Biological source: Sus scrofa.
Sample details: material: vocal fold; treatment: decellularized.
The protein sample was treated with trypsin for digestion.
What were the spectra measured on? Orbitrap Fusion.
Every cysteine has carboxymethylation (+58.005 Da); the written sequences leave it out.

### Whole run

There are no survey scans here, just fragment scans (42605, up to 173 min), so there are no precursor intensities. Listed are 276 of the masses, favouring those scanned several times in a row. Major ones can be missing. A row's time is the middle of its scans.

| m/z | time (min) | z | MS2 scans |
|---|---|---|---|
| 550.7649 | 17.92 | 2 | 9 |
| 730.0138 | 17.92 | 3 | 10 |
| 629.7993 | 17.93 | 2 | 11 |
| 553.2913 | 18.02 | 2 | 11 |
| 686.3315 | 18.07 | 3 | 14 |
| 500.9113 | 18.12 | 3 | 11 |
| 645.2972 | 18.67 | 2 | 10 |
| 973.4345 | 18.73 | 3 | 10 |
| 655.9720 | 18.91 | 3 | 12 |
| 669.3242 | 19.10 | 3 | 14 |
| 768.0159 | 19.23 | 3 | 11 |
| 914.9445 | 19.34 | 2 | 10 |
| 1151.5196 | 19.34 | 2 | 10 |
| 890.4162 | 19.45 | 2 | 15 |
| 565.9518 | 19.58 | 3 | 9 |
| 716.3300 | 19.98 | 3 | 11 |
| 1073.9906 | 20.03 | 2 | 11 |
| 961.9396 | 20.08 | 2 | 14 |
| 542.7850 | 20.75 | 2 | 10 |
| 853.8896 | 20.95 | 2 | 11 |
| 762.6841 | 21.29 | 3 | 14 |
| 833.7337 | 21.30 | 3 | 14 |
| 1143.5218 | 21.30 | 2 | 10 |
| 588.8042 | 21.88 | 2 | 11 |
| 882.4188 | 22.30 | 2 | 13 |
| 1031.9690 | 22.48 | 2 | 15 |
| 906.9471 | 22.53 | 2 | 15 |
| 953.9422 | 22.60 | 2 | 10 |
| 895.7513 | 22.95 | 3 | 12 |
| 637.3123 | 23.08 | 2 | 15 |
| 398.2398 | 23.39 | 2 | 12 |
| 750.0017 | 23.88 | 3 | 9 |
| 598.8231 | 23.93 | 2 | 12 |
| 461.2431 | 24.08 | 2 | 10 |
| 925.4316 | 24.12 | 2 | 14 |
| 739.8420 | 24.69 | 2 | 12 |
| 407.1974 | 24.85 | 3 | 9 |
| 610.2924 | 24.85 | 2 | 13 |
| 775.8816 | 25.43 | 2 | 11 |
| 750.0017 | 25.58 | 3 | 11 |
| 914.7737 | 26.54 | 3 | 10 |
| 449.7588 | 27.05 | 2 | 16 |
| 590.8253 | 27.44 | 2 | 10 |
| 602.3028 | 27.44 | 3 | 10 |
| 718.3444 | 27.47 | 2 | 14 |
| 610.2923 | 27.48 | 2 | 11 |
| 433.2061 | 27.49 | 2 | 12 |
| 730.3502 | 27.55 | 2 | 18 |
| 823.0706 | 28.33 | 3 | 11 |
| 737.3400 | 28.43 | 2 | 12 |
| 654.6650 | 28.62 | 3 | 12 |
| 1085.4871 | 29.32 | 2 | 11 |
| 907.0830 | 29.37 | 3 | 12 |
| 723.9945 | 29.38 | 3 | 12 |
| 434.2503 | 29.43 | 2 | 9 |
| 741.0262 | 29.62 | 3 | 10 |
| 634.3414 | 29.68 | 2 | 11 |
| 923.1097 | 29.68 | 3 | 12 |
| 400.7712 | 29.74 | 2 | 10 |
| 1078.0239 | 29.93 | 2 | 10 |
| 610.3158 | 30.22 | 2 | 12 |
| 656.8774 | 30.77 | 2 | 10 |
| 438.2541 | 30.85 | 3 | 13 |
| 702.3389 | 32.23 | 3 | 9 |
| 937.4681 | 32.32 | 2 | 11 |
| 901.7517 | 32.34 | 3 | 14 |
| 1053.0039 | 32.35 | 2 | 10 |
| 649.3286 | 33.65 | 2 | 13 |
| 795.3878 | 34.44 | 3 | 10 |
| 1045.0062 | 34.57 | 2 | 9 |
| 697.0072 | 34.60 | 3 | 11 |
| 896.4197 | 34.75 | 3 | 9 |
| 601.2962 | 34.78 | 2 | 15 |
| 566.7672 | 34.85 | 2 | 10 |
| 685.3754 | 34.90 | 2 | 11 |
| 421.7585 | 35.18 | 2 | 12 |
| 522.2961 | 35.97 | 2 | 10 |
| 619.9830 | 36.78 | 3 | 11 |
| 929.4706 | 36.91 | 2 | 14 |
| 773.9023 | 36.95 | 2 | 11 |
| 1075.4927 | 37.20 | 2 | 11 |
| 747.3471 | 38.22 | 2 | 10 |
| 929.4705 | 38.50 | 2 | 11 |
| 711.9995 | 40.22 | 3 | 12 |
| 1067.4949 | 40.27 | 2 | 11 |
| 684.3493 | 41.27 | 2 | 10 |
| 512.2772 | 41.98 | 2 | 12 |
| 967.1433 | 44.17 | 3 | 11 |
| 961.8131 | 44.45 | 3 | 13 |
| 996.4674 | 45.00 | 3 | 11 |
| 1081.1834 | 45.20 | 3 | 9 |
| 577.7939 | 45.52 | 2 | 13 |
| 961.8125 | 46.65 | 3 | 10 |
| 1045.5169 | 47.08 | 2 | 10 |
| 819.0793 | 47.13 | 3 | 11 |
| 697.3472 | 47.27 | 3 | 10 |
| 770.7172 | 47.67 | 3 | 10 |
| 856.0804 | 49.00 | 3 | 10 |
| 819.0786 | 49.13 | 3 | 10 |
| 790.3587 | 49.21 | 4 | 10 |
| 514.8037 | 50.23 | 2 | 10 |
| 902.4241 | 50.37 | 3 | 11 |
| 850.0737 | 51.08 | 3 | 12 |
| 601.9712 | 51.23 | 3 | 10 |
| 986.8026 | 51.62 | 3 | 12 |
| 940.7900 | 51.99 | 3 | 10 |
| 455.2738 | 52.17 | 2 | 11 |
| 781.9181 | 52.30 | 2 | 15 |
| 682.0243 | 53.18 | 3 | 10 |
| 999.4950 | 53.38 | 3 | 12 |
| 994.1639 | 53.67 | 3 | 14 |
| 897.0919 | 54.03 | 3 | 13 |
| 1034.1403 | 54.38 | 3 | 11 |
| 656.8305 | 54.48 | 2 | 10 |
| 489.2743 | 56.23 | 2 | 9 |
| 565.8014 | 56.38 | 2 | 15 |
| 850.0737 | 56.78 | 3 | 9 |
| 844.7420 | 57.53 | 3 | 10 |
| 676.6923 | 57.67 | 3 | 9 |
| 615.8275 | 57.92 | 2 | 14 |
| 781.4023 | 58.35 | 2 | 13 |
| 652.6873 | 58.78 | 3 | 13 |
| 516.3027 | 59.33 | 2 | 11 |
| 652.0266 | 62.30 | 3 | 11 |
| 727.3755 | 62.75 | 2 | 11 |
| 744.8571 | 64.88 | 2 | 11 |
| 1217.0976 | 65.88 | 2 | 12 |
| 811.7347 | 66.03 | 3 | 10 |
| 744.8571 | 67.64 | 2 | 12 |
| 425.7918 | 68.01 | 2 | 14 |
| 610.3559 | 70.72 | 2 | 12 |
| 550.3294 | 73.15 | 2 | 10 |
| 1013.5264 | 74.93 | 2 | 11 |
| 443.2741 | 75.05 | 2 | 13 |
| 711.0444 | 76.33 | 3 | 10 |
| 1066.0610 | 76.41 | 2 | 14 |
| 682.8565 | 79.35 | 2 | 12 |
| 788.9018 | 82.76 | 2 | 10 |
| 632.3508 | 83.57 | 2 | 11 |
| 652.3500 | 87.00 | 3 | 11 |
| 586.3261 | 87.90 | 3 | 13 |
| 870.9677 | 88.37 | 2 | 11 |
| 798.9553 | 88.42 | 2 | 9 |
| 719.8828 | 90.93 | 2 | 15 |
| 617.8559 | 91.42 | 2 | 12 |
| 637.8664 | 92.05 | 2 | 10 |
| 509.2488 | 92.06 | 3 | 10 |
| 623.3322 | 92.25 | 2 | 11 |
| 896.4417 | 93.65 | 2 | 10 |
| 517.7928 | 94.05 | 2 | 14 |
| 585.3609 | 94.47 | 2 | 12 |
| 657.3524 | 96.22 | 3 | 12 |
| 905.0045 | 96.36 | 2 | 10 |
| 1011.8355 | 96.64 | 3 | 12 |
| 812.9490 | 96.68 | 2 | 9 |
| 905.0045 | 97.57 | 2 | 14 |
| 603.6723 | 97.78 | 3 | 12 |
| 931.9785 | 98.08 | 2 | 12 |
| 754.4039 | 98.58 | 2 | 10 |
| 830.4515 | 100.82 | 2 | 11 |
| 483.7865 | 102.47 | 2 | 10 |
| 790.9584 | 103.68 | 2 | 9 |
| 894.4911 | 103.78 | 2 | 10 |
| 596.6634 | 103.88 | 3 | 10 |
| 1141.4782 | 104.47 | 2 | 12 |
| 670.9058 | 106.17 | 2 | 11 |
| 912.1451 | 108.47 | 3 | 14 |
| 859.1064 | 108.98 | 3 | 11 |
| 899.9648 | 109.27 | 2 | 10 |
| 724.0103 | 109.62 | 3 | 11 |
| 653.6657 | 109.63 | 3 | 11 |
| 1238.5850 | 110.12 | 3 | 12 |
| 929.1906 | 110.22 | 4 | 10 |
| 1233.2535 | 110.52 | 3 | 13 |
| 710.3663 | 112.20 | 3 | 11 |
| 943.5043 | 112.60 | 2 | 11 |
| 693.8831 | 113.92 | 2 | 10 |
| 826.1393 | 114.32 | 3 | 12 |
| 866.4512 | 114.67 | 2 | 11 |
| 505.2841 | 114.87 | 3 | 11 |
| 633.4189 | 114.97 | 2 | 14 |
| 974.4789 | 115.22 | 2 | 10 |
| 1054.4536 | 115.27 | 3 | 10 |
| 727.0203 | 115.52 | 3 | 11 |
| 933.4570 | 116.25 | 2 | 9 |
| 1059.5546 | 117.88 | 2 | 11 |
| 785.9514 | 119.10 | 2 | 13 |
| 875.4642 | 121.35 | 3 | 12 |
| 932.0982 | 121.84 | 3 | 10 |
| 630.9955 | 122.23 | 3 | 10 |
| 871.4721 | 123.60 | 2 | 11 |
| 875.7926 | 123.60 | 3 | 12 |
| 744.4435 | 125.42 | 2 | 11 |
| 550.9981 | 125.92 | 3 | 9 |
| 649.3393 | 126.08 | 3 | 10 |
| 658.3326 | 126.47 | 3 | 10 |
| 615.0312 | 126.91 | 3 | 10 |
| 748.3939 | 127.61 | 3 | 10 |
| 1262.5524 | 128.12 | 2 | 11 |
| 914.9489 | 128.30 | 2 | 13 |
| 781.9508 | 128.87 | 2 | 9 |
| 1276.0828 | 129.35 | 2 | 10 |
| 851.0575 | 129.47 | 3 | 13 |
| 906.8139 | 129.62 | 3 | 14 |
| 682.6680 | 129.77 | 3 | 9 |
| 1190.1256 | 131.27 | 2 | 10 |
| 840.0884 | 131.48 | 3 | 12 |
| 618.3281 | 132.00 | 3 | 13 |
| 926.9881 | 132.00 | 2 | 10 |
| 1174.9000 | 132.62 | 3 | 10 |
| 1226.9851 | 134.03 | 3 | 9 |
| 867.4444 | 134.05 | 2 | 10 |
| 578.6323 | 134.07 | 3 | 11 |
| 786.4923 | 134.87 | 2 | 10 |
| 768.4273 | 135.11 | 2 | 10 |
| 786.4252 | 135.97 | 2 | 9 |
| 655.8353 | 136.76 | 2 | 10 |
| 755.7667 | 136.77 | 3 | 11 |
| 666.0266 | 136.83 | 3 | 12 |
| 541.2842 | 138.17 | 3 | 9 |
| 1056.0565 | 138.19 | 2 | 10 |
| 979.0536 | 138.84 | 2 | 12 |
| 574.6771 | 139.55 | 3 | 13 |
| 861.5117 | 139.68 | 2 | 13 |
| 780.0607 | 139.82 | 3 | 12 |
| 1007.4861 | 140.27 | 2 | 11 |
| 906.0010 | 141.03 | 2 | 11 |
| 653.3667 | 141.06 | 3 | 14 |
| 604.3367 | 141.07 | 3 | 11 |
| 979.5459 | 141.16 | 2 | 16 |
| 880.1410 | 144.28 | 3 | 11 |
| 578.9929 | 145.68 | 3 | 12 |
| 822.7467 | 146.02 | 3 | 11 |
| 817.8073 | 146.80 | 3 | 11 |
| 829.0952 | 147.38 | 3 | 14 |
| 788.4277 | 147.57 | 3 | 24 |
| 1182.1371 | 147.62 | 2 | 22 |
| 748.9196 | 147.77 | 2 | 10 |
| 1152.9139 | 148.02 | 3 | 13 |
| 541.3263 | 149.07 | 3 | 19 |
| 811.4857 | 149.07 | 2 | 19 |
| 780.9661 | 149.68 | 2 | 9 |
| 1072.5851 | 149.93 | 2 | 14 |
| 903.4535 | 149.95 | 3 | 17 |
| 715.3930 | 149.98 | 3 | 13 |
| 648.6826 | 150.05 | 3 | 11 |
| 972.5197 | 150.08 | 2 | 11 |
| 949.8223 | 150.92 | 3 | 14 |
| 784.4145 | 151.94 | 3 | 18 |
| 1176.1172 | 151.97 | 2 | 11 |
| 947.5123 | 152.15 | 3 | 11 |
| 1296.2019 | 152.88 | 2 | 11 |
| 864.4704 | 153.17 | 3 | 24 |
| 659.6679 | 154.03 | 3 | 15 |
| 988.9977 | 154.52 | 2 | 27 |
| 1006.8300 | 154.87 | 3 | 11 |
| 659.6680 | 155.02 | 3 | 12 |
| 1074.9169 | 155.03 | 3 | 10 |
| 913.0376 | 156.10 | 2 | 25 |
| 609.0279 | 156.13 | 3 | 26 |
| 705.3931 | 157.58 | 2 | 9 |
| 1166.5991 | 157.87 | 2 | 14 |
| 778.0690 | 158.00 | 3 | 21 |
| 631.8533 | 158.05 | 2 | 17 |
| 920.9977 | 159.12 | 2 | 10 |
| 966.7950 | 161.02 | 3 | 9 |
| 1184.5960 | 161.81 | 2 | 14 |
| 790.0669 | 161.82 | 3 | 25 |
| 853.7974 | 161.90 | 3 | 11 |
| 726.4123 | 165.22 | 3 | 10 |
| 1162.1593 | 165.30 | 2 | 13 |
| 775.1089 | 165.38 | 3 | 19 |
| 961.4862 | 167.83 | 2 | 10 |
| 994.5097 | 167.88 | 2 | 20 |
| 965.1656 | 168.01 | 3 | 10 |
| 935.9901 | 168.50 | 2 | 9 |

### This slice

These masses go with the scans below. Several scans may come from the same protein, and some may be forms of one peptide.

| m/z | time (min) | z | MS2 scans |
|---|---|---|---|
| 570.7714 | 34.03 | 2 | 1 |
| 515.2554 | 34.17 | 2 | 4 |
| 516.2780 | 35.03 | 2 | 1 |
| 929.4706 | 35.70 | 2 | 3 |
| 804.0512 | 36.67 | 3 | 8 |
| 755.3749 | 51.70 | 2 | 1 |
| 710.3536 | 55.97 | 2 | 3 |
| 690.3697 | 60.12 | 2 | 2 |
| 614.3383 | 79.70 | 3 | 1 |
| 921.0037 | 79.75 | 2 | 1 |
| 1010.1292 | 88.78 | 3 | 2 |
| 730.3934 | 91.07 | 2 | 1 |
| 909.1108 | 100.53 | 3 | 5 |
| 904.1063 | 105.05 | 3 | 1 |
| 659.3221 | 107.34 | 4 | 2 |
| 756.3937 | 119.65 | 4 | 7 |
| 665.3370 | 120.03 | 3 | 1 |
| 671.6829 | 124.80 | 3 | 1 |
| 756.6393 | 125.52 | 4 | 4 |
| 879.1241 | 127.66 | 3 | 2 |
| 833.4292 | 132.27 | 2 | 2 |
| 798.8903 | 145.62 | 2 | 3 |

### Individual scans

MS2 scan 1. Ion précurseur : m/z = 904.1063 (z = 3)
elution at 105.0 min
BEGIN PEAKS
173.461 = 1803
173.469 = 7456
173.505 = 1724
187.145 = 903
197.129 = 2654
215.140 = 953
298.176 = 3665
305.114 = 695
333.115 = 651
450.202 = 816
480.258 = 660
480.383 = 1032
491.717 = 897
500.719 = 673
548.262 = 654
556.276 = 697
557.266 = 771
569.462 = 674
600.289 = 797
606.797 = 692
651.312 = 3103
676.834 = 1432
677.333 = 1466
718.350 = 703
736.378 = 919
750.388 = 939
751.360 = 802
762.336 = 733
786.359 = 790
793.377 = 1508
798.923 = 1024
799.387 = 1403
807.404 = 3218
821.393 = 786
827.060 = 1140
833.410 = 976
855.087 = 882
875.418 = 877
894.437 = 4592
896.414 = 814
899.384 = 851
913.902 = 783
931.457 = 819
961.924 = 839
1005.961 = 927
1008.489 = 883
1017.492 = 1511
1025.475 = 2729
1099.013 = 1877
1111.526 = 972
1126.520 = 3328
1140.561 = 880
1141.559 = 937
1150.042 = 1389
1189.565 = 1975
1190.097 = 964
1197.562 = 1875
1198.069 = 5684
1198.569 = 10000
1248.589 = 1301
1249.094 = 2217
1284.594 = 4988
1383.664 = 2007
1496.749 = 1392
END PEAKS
Suggested sequence: LTTPTYGDLN(deam)HLVSATMSGVTTCLR (95%)
Fragment assignments: {"187.145": "a2", "197.129": "b2-H2O", "215.140": "b2", "298.176": "b3-H2O", "651.312": "y5", "750.388": "y6", "807.404": "y7", "894.437": "y8", "931.457": "y17++", "1008.489": "y19-H2O++", "1017.492": "y19++", "1025.475": "y9", "1099.013": "y20++", "1126.520": "y10", "1189.565": "y22-NH3++", "1197.562": "y11", "1198.069": "y22++", "1198.569": "y22++ isotope", "1248.589": "y23++", "1249.094": "y23++ isotope", "1284.594": "y12", "1383.664": "y13", "1496.749": "y14"}

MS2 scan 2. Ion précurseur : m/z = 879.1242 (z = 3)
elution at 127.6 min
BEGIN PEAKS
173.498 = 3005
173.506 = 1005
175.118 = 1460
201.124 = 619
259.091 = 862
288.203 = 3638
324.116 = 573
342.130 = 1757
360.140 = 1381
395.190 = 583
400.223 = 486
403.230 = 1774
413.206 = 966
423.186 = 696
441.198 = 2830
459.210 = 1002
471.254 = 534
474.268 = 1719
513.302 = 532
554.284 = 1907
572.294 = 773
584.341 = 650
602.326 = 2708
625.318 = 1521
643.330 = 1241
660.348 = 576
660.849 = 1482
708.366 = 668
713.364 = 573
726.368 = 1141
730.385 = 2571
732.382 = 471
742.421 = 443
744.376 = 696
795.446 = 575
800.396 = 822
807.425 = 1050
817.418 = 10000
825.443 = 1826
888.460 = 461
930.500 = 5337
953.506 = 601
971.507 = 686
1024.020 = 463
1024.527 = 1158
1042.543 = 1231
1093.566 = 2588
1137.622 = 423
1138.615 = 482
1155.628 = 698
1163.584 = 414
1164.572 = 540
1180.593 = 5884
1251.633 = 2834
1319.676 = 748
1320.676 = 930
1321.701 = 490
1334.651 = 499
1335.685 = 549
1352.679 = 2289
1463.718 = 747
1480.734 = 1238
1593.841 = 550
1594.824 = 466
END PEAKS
Suggested sequence: EETVLATVQALQTASYLSQQADLR (99%)
Fragment assignments: {"175.118": "y1", "201.124": "internal TV", "259.091": "b2", "288.203": "y2", "342.130": "b3-H2O", "360.140": "b3", "400.223": "internal ATVQ", "403.230": "y3", "423.186": "internal TASY", "441.198": "b4-H2O", "459.210": "b4", "474.268": "y4", "554.284": "b5-H2O", "572.294": "b5", "602.326": "y5", "625.318": "b6-H2O", "643.330": "b6", "713.364": "y6-NH3", "726.368": "b7-H2O", "730.385": "y6", "744.376": "b7", "800.396": "y7-NH3", "817.418": "y7", "825.443": "b8-H2O", "930.500": "y8", "971.507": "b9", "1024.020": "y19-NH3++", "1024.527": "b10-H2O", "1042.543": "b10", "1093.566": "y9", "1137.622": "b11-H2O", "1138.615": "y21++", "1155.628": "b11", "1180.593": "y10", "1251.633": "y11", "1352.679": "y12", "1463.718": "y13-NH3", "1480.734": "y13"}

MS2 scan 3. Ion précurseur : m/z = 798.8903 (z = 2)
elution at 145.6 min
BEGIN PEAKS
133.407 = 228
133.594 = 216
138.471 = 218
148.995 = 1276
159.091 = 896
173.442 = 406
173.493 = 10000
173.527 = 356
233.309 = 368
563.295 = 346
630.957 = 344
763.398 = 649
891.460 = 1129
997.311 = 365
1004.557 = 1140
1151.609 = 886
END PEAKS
Suggested sequence: DGSWFIQSLCAALK (90%)
Fragment assignments: {"159.091": "imm(W)", "563.295": "y5", "763.398": "y7", "891.460": "y8", "1004.557": "y9", "1151.609": "y10"}

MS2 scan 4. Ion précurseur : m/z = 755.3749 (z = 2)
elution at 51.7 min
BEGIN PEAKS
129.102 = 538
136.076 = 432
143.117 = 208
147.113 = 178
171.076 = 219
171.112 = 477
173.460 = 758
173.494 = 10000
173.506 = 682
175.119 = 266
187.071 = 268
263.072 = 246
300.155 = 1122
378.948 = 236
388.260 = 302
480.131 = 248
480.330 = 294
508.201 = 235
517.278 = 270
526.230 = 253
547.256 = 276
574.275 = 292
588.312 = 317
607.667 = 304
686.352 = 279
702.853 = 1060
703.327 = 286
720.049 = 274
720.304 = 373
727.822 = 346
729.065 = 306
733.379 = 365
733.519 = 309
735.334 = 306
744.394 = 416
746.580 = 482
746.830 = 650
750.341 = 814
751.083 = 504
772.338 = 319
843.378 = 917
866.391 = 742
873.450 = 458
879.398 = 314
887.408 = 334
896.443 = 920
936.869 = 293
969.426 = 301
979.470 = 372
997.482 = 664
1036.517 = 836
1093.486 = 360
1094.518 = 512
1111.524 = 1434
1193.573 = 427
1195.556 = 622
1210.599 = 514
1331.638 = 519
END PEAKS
Suggested sequence: LGEVNTYTEDLQK (99%)
Fragment assignments: {"129.102": "y1-H2O", "136.076": "imm(Y)", "143.117": "a2", "147.113": "y1", "171.112": "b2", "300.155": "b3", "388.260": "y3", "547.256": "y9-H2O++", "733.379": "y6", "879.398": "y7-NH3", "896.443": "y7", "979.470": "y8-H2O", "997.482": "y8", "1094.518": "y9-NH3", "1111.524": "y9", "1193.573": "y10-NH3", "1210.599": "y10"}

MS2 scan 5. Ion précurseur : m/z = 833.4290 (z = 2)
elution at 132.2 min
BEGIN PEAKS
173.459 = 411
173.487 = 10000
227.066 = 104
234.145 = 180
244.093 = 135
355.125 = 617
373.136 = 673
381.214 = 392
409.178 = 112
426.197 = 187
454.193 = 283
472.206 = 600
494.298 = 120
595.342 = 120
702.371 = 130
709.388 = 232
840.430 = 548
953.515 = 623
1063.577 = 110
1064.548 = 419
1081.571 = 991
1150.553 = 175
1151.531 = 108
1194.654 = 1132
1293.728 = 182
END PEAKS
Suggested sequence: EDQVIQLMNTIFSK (99%)
Fragment assignments: {"227.066": "b2-H2O", "234.145": "y2", "355.125": "b3-H2O", "373.136": "b3", "381.214": "y3", "454.193": "b4-H2O", "472.206": "b4", "494.298": "y4", "595.342": "y5", "709.388": "y6", "840.430": "y7", "953.515": "y8", "1064.548": "y9-NH3", "1081.571": "y9", "1194.654": "y10", "1293.728": "y11"}

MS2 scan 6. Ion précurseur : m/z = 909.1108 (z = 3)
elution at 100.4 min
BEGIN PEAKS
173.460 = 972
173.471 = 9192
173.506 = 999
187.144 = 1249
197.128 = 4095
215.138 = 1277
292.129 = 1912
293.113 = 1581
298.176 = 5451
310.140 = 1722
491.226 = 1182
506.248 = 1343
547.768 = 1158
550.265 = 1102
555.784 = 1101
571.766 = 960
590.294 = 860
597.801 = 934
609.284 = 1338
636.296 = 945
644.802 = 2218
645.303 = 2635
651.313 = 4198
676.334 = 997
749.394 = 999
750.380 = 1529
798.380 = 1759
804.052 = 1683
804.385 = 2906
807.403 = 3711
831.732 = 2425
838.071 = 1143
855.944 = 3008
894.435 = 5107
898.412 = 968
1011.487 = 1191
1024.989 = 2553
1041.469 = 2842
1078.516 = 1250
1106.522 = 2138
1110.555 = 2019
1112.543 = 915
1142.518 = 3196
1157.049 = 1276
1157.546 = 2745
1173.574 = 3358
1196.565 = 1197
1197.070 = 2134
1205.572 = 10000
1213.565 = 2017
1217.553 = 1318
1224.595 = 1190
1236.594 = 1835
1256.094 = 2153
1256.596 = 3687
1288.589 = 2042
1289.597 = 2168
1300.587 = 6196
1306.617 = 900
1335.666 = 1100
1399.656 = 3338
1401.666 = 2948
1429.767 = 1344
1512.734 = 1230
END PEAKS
Relative to scan 1, the neutral mass is about 15.01 Da heavier. Recurring here: that scan's b2, y5, y6, y7 and y8. Moved by the same mass, divided by the ion's charge: scan 1's y19++ to 1024.989, y20++ to 1106.522, y22++ to 1205.572, y23++ to 1256.094.
Suggested sequence: LTTPTYGDLNHLVSATM(ox)SGVTTCLR (99%)
Fragment assignments: {"187.144": "a2", "197.128": "b2-H2O", "215.138": "b2", "298.176": "b3-H2O", "550.265": "y4", "571.766": "y10++", "651.313": "y5", "750.380": "y6", "804.052": "y22+++", "804.385": "y22+++ isotope", "807.403": "y7", "894.435": "y8", "1024.989": "y19++", "1041.469": "y9", "1078.516": "y10-CH4SO", "1106.522": "y20++", "1142.518": "y10", "1157.049": "y21++", "1157.546": "y21++ isotope", "1173.574": "y22-CH4SO++", "1196.565": "b11-NH3", "1205.572": "y22++", "1236.594": "y12-CH4SO", "1256.094": "y23++", "1256.596": "y23++ isotope", "1300.587": "y12", "1306.617": "y24++", "1399.656": "y13", "1512.734": "y14"}

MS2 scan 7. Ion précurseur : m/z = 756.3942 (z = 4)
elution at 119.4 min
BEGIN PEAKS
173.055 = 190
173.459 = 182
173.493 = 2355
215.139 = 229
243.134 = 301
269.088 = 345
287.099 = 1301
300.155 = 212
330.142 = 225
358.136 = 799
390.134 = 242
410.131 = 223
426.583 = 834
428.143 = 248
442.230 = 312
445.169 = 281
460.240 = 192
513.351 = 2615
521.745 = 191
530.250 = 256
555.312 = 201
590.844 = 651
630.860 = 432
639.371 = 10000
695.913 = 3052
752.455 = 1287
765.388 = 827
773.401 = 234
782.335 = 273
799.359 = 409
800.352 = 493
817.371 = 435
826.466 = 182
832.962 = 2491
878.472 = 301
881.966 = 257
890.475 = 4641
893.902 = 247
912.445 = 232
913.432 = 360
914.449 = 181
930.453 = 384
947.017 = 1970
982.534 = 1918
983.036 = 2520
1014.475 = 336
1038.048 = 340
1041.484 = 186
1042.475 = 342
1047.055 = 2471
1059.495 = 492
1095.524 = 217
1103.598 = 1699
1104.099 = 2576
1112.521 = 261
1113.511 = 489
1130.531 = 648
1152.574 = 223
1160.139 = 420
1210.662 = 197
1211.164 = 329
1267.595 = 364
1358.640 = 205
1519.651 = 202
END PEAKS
Suggested sequence: DGNASGTTLLEALDCILPPTRPTDKPLR (99%)
Fragment assignments: {"173.055": "b2", "215.139": "internal TL", "243.134": "internal LE", "269.088": "b3-H2O", "287.099": "b3", "300.155": "internal ALD", "330.142": "a4", "358.136": "b4", "390.134": "internal LDC", "426.583": "y11+++", "428.143": "b5-NH3", "442.230": "internal PTDK", "445.169": "b5", "513.351": "y4", "590.844": "y10++", "630.860": "y11-NH3++", "639.371": "y11++", "695.913": "y12++", "752.455": "y13++", "799.359": "b9-H2O", "817.371": "b9", "832.962": "y14++", "881.966": "y15-NH3++", "890.475": "y15++", "913.432": "b10-NH3", "930.453": "b10", "947.017": "y16++", "982.534": "y17++", "983.036": "y17++ isotope", "1038.048": "y18-H2O++", "1041.484": "b11-H2O", "1042.475": "b11-NH3", "1047.055": "y18++", "1059.495": "b11", "1103.598": "y19++", "1104.099": "y19++ isotope", "1112.521": "b12-H2O", "1113.511": "b12-NH3", "1130.531": "b12", "1160.139": "y20++", "1210.662": "y21++", "1211.164": "y21++ isotope", "1358.640": "b14", "1519.651": "b15"}

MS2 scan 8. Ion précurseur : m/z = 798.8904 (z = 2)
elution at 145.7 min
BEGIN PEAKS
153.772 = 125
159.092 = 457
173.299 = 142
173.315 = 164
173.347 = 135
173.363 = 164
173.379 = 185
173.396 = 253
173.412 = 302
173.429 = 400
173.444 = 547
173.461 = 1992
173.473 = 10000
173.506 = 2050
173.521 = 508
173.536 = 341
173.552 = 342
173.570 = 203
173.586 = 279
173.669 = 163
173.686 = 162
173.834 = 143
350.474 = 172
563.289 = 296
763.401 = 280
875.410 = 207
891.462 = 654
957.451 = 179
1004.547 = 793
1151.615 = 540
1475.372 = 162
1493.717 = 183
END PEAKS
The same precursor as scan 3 and at about the same time. Recurring here: that scan's y5, y7, y8, y9 and y10.
Suggested sequence: DGSWFIQSLCAALK (90%)
Fragment assignments: {"159.092": "imm(W)", "563.289": "y5", "763.401": "y7", "891.462": "y8", "1004.547": "y9", "1151.615": "y10"}

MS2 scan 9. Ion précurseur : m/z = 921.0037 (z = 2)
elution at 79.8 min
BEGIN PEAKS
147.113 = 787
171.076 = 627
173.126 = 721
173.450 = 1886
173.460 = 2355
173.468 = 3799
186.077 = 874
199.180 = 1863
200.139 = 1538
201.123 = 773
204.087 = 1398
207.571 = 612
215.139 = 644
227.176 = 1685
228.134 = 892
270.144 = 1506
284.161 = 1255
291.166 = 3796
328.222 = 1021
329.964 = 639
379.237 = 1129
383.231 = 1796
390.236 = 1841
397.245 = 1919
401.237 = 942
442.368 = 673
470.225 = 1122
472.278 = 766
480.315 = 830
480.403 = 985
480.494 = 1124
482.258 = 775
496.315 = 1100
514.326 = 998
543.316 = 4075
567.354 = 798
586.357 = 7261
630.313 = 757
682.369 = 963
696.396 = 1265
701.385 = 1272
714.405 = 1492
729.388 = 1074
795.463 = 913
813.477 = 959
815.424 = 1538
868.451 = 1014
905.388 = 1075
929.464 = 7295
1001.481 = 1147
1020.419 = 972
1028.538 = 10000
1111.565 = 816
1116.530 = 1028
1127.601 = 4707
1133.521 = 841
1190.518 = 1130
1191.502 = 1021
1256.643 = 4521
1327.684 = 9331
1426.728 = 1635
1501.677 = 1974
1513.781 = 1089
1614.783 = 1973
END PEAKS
Suggested sequence: LITSVAEVVNNDPVVGSK (99%)
Fragment assignments: {"147.113": "y1", "199.180": "a2", "215.139": "internal IT", "227.176": "b2", "291.166": "y3", "328.222": "b3", "390.236": "y4", "397.245": "b4-H2O", "401.237": "internal ITSV", "472.278": "y5-NH3", "496.315": "b5-H2O", "514.326": "b5", "567.354": "b6-H2O", "586.357": "y6", "696.396": "b7-H2O", "701.385": "y7", "714.405": "b7", "795.463": "b8-H2O", "813.477": "b8", "815.424": "y8", "929.464": "y9", "1028.538": "y10", "1127.601": "y11", "1256.643": "y12", "1327.684": "y13", "1426.728": "y14", "1513.781": "y15"}

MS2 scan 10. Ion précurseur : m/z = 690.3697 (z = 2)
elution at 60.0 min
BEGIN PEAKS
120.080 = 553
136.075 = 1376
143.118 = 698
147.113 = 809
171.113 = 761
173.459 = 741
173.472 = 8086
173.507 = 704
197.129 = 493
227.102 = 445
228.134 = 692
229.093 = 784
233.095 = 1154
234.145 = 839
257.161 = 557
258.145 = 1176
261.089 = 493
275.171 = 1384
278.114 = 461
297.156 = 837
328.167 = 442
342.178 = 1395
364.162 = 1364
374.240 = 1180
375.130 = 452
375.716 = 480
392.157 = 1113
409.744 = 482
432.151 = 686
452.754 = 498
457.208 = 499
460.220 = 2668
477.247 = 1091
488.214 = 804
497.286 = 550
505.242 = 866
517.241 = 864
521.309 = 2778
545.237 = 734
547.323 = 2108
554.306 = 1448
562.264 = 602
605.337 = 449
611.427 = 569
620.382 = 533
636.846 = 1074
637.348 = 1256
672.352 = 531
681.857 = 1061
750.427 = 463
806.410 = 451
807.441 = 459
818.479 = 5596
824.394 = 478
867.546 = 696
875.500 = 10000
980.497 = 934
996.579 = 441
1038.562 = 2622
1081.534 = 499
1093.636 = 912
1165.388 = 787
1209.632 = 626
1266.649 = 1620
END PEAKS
Suggested sequence: IGGNYGPTVFVQK (99%)
Fragment assignments: {"120.080": "imm(F)", "136.075": "imm(Y)", "143.118": "a2", "147.113": "y1", "171.113": "b2", "228.134": "b3", "229.093": "internal GGN", "257.161": "y2-H2O", "258.145": "y2-NH3", "275.171": "y2", "278.114": "internal NY", "342.178": "b4", "374.240": "y3", "392.157": "internal GGNY", "409.744": "y7++", "477.247": "a5", "488.214": "b5-NH3", "505.242": "b5", "521.309": "y4", "545.237": "b6-NH3", "562.264": "b6", "620.382": "y5", "681.857": "precursor-NH3++", "818.479": "y7", "875.500": "y8", "1038.562": "y9", "1209.632": "y11", "1266.649": "y12"}

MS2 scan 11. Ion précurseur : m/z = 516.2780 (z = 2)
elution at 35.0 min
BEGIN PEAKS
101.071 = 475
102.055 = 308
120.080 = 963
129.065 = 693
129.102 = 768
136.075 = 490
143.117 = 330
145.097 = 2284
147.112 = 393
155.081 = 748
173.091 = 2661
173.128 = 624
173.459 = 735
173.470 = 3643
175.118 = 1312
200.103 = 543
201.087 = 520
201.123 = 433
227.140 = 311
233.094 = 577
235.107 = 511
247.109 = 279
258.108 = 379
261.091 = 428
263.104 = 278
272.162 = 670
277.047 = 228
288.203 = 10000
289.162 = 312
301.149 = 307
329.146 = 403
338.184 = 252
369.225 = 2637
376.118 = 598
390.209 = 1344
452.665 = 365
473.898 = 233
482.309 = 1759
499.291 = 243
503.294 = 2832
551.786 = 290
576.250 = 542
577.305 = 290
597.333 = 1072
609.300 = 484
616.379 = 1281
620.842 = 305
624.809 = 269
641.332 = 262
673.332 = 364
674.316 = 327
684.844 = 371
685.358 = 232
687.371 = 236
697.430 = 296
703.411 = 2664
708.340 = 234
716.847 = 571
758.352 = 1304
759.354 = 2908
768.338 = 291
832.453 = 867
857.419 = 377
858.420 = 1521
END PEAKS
Suggested sequence: AGAESILTNR (99%)
Fragment assignments: {"101.071": "a2", "102.055": "imm(E)", "129.065": "b2", "175.118": "y1", "200.103": "b3", "258.108": "internal GAE", "289.162": "y2", "301.149": "a4", "329.146": "b4", "390.209": "y3", "503.294": "y4", "616.379": "y5", "703.411": "y6", "832.453": "y7"}
Probably co-isolated: TAVCDIPPR [z=2] - b2 173.091, b3 272.162, y3 369.225, y4 482.309, y5 597.333, y6 758.352, y7 857.419

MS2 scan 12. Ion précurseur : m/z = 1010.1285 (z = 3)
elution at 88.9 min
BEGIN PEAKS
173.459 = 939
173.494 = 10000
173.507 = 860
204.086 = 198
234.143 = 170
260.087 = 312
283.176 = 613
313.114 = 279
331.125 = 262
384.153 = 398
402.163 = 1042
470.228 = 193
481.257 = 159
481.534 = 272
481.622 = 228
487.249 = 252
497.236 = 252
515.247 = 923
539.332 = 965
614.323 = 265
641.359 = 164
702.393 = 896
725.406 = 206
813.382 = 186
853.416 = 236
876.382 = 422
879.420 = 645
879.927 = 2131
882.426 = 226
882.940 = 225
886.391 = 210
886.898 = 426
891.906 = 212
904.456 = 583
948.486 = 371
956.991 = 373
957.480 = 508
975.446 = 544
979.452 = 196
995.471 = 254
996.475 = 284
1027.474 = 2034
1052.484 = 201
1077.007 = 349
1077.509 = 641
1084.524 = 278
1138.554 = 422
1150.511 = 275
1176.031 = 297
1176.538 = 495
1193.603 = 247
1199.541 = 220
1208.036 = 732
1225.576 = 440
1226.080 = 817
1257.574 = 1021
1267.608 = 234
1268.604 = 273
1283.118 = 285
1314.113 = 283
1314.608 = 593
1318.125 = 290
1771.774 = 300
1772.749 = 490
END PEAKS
Suggested sequence: SGDAAIVDM(ox)VPGKPM(ox)CVESFSDYPPLGR (99%)
Fragment assignments: {"260.087": "b3", "283.176": "internal PGK", "313.114": "b4-H2O", "331.125": "b4", "384.153": "b5-H2O", "402.163": "b5", "487.249": "a6", "497.236": "b6-H2O", "515.247": "b6", "539.332": "y5", "614.323": "b7", "702.393": "y6", "876.382": "b9", "886.391": "y15++", "886.898": "y15++ isotope", "904.456": "y8", "975.446": "b10", "995.471": "y18-CH4SO++", "1027.474": "y18++", "1077.007": "y19++", "1077.509": "y19++ isotope", "1138.554": "y10", "1150.511": "y20++", "1199.541": "y21-NH3++", "1208.036": "y21++", "1225.576": "y22-CH4SO++", "1226.080": "y22-CH4SO++ isotope", "1257.574": "y22++", "1267.608": "y11", "1268.604": "y11 isotope", "1314.113": "y23++", "1314.608": "y23++ isotope", "1771.774": "y15"}

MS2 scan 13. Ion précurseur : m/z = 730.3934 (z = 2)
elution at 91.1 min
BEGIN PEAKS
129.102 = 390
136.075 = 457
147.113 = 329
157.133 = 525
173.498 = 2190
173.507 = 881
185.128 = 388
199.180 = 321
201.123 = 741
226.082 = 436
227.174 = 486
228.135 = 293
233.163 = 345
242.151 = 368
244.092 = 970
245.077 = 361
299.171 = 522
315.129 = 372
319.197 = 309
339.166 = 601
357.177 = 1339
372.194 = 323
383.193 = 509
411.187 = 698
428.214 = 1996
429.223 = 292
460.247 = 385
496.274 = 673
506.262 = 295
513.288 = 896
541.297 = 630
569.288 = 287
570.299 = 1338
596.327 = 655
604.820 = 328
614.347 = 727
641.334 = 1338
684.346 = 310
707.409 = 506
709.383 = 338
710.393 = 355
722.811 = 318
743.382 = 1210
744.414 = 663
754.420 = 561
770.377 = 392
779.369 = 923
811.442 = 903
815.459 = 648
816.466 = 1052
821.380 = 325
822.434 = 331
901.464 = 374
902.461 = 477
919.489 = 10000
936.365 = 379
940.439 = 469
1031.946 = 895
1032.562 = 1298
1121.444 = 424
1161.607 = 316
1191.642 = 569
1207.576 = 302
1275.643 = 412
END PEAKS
Suggested sequence: LANELPDLFQTAK (99%)
Fragment assignments: {"129.102": "y1-H2O", "147.113": "y1", "157.133": "a2", "185.128": "b2", "201.123": "y2-NH3", "226.082": "internal NE-H2O", "244.092": "internal NE", "299.171": "b3", "315.129": "internal ANE", "319.197": "y3", "339.166": "internal NEL-H2O", "357.177": "internal NEL", "411.187": "b4-NH3", "428.214": "b4", "460.247": "y8++", "541.297": "b5", "707.409": "y6", "822.434": "y7", "902.461": "y8-NH3", "919.489": "y8", "1032.562": "y9", "1161.607": "y10"}

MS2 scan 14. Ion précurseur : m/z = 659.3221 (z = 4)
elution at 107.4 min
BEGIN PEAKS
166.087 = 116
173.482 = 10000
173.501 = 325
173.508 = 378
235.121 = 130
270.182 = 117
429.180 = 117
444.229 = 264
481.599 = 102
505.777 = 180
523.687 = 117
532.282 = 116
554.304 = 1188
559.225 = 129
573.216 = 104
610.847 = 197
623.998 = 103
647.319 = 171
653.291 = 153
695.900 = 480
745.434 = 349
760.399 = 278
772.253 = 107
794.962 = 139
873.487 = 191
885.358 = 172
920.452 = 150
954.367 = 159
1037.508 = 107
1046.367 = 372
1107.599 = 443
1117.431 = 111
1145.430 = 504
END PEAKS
Suggested sequence: SCEEHQLCVVAVLPHILDTGAAGR (99%)
Fragment assignments: {"270.182": "internal VVA", "505.777": "y10++", "523.687": "b8++", "532.282": "y6", "554.304": "y11++", "573.216": "b9++", "610.847": "y12++", "647.319": "y7", "695.900": "y14++", "745.434": "y15++", "760.399": "y8", "772.253": "b6", "794.962": "y16++", "873.487": "y9", "885.358": "b7", "1046.367": "b8", "1107.599": "y11", "1145.430": "b9"}

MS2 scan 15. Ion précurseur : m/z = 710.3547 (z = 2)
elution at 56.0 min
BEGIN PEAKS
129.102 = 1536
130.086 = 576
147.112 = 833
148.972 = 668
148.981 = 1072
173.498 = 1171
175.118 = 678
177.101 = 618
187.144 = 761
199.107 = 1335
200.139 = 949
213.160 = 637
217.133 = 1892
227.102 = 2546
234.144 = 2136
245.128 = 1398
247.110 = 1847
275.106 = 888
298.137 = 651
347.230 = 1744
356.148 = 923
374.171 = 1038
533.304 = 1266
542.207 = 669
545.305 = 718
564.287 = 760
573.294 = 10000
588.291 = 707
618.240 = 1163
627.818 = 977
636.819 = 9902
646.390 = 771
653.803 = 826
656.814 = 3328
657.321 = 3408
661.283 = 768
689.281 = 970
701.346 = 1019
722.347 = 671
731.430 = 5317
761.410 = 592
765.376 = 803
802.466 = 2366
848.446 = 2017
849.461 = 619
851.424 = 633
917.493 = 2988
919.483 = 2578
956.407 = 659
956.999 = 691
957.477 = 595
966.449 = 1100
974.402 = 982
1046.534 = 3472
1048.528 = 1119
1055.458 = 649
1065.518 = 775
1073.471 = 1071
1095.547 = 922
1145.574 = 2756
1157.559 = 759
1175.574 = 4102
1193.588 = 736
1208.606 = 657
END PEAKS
Suggested sequence: FPEEDAPSTVLSK (99%)
Fragment assignments: {"129.102": "y1-H2O", "130.086": "y1-NH3", "147.112": "y1", "199.107": "internal PE-CO", "213.160": "internal VL", "217.133": "a2", "227.102": "internal PE", "234.144": "y2", "245.128": "b2", "347.230": "y3", "374.171": "b3", "542.207": "internal PEEDA", "588.291": "y11++", "618.240": "b5", "627.818": "y12-H2O++", "636.819": "y12++", "661.283": "a6", "689.281": "b6", "701.346": "precursor-H2O++", "731.430": "y7", "802.466": "y8", "917.493": "y9", "956.407": "b9-H2O", "974.402": "b9", "1046.534": "y10", "1055.458": "b10-H2O", "1073.471": "b10", "1157.559": "y11-H2O", "1175.574": "y11"}
Probably co-isolated: NIQVDSPYEISR [z=2] - y1 175.118, b6 657.321, y7 851.424, y8 966.449, y9 1065.518

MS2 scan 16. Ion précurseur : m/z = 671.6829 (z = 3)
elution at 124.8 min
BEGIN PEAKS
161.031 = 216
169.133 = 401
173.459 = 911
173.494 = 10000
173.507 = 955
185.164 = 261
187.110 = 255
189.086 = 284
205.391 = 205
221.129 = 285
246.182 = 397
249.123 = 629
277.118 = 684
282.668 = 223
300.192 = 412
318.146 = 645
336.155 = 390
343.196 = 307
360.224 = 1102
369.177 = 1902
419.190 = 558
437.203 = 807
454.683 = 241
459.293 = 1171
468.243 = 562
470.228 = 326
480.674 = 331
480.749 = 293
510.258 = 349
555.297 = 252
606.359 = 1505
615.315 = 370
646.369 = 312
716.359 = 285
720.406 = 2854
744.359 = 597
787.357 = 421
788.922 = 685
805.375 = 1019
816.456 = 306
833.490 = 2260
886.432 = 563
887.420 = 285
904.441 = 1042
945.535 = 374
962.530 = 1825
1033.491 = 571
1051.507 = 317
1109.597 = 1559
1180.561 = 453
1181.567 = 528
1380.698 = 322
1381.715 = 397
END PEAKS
Suggested sequence: TSFTPVGDVFELNFVNVK (99%)
Fragment assignments: {"189.086": "b2", "221.129": "internal FT-CO", "246.182": "y2", "249.123": "internal FT", "277.118": "internal FE", "318.146": "b3-H2O", "336.155": "b3", "343.196": "y3-NH3", "360.224": "y3", "369.177": "internal PVGD", "419.190": "b4-H2O", "437.203": "b4", "459.293": "y4", "468.243": "internal PVGDV", "555.297": "y9++", "606.359": "y5", "615.315": "b6-H2O", "720.406": "y6", "787.357": "b8-H2O", "788.922": "y14++", "805.375": "b8", "816.456": "y7-NH3", "833.490": "y7", "886.432": "b9-H2O", "904.441": "b9", "962.530": "y8", "1033.491": "b10-H2O", "1051.507": "b10", "1109.597": "y9", "1180.561": "b11", "1181.567": "b11 isotope", "1380.698": "y12"}

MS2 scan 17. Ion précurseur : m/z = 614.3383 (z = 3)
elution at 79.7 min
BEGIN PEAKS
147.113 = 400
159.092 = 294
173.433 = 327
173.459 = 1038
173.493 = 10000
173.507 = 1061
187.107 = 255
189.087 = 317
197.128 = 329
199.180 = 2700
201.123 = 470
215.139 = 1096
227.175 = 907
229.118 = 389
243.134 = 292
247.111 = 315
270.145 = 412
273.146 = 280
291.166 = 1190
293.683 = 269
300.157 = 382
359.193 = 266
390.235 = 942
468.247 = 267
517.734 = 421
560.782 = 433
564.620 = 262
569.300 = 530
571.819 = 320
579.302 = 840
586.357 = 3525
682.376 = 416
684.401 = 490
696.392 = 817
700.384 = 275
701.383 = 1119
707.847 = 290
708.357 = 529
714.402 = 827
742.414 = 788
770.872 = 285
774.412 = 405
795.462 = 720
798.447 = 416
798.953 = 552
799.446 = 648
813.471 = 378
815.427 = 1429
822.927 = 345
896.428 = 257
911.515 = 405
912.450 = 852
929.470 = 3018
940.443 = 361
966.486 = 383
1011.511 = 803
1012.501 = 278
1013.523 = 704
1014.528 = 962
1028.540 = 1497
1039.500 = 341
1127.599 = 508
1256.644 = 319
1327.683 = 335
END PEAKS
Same neutral mass as scan 9, in a different charge state and at about the same time. Shared peaks include that scan's y6, y7, y8, y9, y10, y11, y12 and y13.
Suggested sequence: LITSVAEVVNNDPVVGSK (99%)
Fragment assignments: {"147.113": "y1", "187.107": "y4-NH3++", "189.087": "internal TS", "197.128": "internal PV", "199.180": "a2", "201.123": "internal EV-CO", "215.139": "internal IT", "227.175": "b2", "229.118": "internal EV", "291.166": "y3", "293.683": "y6++", "300.157": "internal VAE", "359.193": "internal TSVA", "390.235": "y4", "586.357": "y6", "696.392": "b7-H2O", "701.383": "y7", "714.402": "b7", "795.462": "b8-H2O", "813.471": "b8", "815.427": "y8", "912.450": "y9-NH3", "929.470": "y9", "1011.511": "y10-NH3", "1028.540": "y10", "1127.599": "y11", "1256.644": "y12", "1327.683": "y13"}

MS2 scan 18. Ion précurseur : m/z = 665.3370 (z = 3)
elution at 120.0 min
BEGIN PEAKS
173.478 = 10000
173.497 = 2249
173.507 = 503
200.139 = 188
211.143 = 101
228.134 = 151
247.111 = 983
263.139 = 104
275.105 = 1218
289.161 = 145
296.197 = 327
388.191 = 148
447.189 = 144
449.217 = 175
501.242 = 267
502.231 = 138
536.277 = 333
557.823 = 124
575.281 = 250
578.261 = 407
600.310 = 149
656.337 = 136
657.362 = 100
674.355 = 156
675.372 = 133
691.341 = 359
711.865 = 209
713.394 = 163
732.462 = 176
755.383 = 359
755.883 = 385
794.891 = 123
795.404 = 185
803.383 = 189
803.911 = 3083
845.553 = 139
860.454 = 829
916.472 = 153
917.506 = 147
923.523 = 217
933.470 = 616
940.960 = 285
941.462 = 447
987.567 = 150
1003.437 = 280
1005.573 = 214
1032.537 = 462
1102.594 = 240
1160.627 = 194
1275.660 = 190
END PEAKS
Suggested sequence: LCLPSFDKVELLECIR (99%)
Fragment assignments: {"247.111": "a2", "275.105": "b2", "388.191": "b3", "447.189": "internal PSFD", "449.217": "y3", "536.277": "y13+++", "575.281": "internal PSFDK", "578.261": "y4", "691.341": "y5", "711.865": "y11++", "755.383": "y12++", "755.883": "y12++ isotope", "795.404": "y13-NH3++", "803.911": "y13++", "860.454": "y14++", "933.470": "y7", "940.960": "y15++", "941.462": "y15++ isotope", "1032.537": "y8", "1160.627": "y9", "1275.660": "y10"}
Probably co-isolated: VYIGSFWSQPLLVPDNR [z=3] - b2 263.139, y2 289.161, y4 501.242, y5 600.310, y6 713.394, y8 923.523

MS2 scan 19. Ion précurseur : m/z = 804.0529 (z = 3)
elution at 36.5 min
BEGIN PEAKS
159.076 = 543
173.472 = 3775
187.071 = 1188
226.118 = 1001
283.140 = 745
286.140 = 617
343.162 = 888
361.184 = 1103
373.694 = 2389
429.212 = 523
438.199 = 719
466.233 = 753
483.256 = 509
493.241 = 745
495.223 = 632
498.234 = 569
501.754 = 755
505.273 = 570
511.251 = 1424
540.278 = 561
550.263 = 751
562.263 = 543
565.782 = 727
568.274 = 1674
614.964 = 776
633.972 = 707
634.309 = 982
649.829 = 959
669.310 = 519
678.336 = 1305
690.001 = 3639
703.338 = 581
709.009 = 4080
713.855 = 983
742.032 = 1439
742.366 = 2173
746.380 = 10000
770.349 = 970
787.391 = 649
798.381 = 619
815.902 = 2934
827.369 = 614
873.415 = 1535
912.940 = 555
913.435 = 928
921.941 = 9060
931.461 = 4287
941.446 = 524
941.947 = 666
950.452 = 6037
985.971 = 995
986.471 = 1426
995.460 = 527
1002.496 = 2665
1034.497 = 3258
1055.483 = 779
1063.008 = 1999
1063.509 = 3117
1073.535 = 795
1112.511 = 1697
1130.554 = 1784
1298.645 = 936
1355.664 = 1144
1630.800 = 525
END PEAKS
Suggested sequence: not identified

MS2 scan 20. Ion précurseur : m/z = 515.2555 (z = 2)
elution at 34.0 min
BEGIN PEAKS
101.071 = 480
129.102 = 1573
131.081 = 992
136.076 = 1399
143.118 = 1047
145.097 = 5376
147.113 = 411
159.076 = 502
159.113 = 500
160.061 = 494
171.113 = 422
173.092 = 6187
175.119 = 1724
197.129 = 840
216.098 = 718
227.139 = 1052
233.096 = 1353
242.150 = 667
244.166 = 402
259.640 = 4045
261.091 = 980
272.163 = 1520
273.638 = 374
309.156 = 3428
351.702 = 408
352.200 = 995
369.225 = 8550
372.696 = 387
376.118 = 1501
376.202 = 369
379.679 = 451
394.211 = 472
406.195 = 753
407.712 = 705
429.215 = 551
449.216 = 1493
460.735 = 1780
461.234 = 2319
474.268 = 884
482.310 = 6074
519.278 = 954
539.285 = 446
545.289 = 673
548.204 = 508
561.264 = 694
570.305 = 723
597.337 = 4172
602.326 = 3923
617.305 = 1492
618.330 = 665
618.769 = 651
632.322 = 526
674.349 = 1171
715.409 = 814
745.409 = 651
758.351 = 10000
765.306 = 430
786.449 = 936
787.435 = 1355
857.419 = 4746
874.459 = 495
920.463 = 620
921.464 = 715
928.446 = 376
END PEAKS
Suggested sequence: TAVCDIPPR (99%)
Fragment assignments: {"143.118": "internal AV-CO", "145.097": "a2", "171.113": "internal AV", "173.092": "b2", "175.119": "y1", "233.096": "internal VC-CO", "244.166": "a3", "261.091": "internal VC", "272.163": "b3", "352.200": "y3-NH3", "369.225": "y3", "376.118": "internal VCD", "379.679": "y6++", "429.215": "y7++", "482.310": "y4", "548.204": "b5", "597.337": "y5", "758.351": "b7", "857.419": "y7", "928.446": "y8"}

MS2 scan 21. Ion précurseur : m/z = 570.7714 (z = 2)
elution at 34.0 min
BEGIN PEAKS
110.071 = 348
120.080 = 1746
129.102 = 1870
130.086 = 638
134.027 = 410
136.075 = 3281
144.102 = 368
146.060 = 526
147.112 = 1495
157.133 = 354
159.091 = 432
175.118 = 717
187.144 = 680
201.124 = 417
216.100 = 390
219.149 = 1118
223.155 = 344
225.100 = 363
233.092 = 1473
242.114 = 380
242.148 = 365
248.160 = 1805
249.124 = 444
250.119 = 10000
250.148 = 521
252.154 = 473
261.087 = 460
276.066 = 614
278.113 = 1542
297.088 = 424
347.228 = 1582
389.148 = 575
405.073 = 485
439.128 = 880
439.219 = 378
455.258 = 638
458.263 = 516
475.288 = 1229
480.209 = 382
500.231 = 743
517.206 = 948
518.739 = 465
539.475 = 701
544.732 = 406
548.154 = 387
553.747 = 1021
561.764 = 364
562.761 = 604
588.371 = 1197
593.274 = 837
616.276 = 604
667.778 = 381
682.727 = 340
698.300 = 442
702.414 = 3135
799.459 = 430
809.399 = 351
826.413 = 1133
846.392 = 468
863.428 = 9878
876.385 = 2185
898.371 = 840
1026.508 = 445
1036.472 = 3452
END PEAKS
Suggested sequence: NYCNIQVTK (99%)
Fragment assignments: {"129.102": "y1-H2O", "130.086": "y1-NH3", "136.075": "imm(Y)", "147.112": "y1", "201.124": "internal VT", "242.148": "internal IQ", "248.160": "y2", "250.119": "a2", "261.087": "b2-NH3", "276.066": "internal CN", "278.113": "b2", "347.228": "y3", "389.148": "internal CNI", "439.128": "b3", "455.258": "internal NIQV", "458.263": "y4-NH3", "475.288": "y4", "517.206": "internal CNIQ", "561.764": "precursor-H2O++", "588.371": "y5", "702.414": "y6", "863.428": "y7"}

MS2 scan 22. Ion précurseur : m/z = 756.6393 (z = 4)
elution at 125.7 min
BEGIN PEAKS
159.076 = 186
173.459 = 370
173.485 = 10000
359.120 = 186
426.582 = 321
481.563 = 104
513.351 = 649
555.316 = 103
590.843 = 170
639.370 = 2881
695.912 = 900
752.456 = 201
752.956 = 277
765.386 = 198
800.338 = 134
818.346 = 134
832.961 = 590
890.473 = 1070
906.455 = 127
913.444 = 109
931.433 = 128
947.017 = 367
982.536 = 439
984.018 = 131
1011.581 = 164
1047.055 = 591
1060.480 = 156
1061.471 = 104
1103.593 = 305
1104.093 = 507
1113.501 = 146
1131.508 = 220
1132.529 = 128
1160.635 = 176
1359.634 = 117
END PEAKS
Compared with scan 7, this peptide measures about 0.98 Da heavier. Recurring here: scan 7's y12++, y13++, y14++, y15++, y16++, y17++, y18++ and y19++. Moved by the same mass: that scan's b4 to 359.120, b9 to 818.346, b10 to 931.433, b11 to 1060.480, b12 to 1131.508.
Suggested sequence: DGN(deam)ASGTTLLEALDCILPPTRPTDKPLR (80%); or another sequence or form (20%)
Fragment assignments: {"159.076": "internal AS", "359.120": "b4", "426.582": "y11+++", "513.351": "y4", "590.843": "y10++", "639.370": "y11++", "695.912": "y12++", "752.456": "y13++", "752.956": "y13++ isotope", "800.338": "b9-H2O", "818.346": "b9", "832.961": "y14++", "890.473": "y15++", "931.433": "b10", "947.017": "y16++", "982.536": "y17++", "1047.055": "y18++", "1060.480": "b11", "1103.593": "y19++", "1104.093": "y19++ isotope", "1113.501": "b12-H2O", "1131.508": "b12", "1359.634": "b14"}

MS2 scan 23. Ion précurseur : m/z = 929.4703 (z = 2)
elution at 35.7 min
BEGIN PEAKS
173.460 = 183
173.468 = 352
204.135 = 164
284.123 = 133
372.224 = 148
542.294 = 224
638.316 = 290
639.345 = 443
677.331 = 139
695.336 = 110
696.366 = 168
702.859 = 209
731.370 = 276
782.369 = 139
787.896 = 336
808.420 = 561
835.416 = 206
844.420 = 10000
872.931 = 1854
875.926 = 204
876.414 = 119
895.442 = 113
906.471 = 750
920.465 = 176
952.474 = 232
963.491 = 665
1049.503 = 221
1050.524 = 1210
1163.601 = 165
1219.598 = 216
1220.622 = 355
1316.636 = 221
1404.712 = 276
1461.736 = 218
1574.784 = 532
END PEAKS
Suggested sequence: no reliable match

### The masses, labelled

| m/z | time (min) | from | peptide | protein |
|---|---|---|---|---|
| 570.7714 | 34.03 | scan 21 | NYCNIQVTK | ARCN1 |
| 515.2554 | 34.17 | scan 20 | TAVCDIPPR | TUBB (or a close relative) |
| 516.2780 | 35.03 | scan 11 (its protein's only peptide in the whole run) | AGAESILTNR | VAV1 (rests on one peptide) |
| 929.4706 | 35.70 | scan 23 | not assigned | - |
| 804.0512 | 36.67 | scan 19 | not assigned | - |
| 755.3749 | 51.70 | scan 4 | LGEVNTYTEDLQK | Apolipoprotein A-IV (A0A8D1DXL5) |
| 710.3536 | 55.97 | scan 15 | FPEEDAPSTVLSK | RPN2 |
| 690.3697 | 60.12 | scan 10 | IGGNYGPTVFVQK | BCAT2 |
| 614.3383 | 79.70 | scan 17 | LITSVAEVVNNDPVVGSK | Alpha-1,4 glucan phosphorylase (A0A4X1SEW9) |
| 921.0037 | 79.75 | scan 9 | LITSVAEVVNNDPVVGSK | Alpha-1,4 glucan phosphorylase (A0A4X1SEW9) |
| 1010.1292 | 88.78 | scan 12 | SGDAAIVDM(ox)VPGKPM(ox)CVESFSDYPPLGR | EEF1A |
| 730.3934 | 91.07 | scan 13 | LANELPDLFQTAK | TJP2 |
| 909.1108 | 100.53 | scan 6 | LTTPTYGDLNHLVSATM(ox)SGVTTCLR | TUBB (or a close relative) |
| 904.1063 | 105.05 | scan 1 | LTTPTYGDLN(deam)HLVSATMSGVTTCLR | TUBB (or a close relative) |
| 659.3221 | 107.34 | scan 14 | SCEEHQLCVVAVLPHILDTGAAGR | Protein disulfide-isomerase A6 (A0A8D0U8C8) |
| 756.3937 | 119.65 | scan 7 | DGNASGTTLLEALDCILPPTRPTDKPLR | EEF1A |
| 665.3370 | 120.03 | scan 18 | LCLPSFDKVELLECIR | BCAT2 |
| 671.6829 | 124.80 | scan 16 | TSFTPVGDVFELNFVNVK | RPN2 |
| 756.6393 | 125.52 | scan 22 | DGN(deam)ASGTTLLEALDCILPPTRPTDKPLR (uncertain) | EEF1A, if the peptide is right |
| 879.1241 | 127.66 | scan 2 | EETVLATVQALQTASYLSQQADLR | RPN2 |
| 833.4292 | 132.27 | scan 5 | EDQVIQLMNTIFSK | RPN2 |
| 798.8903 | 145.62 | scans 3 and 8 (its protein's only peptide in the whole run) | DGSWFIQSLCAALK | CASP3 (rests on one peptide) |

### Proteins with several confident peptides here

- Scans 1, 6 and 20: 2 peptides of Tubulin beta chain (TUBB, Q767L7). These scans cover residues 217-241 and 351-359 of its 444 residues. Each could also come from a close relative.
- Scans 2, 5, 15 and 16: 4 peptides of Dolichyl-diphosphooligosaccharide--protein glycosyltransferase subunit 2 (RPN2, Q9GL01). These scans cover residues 155-178, 231-244, 324-341 and 506-518 of its 629 residues.
- Scans 7 and 12: 2 peptides of Elongation factor 1-alpha (EEF1A, Q0PY11). These scans cover residues 220-247 and 396-423 of its 462 residues. Scan 22 may belong here too.
- Scans 10 and 18: 2 peptides of Branched-chain-amino-acid aminotransferase, mitochondrial (BCAT2, A0A8D1P2D0). These scans cover residues 340-355 and 436-448 of its 598 residues.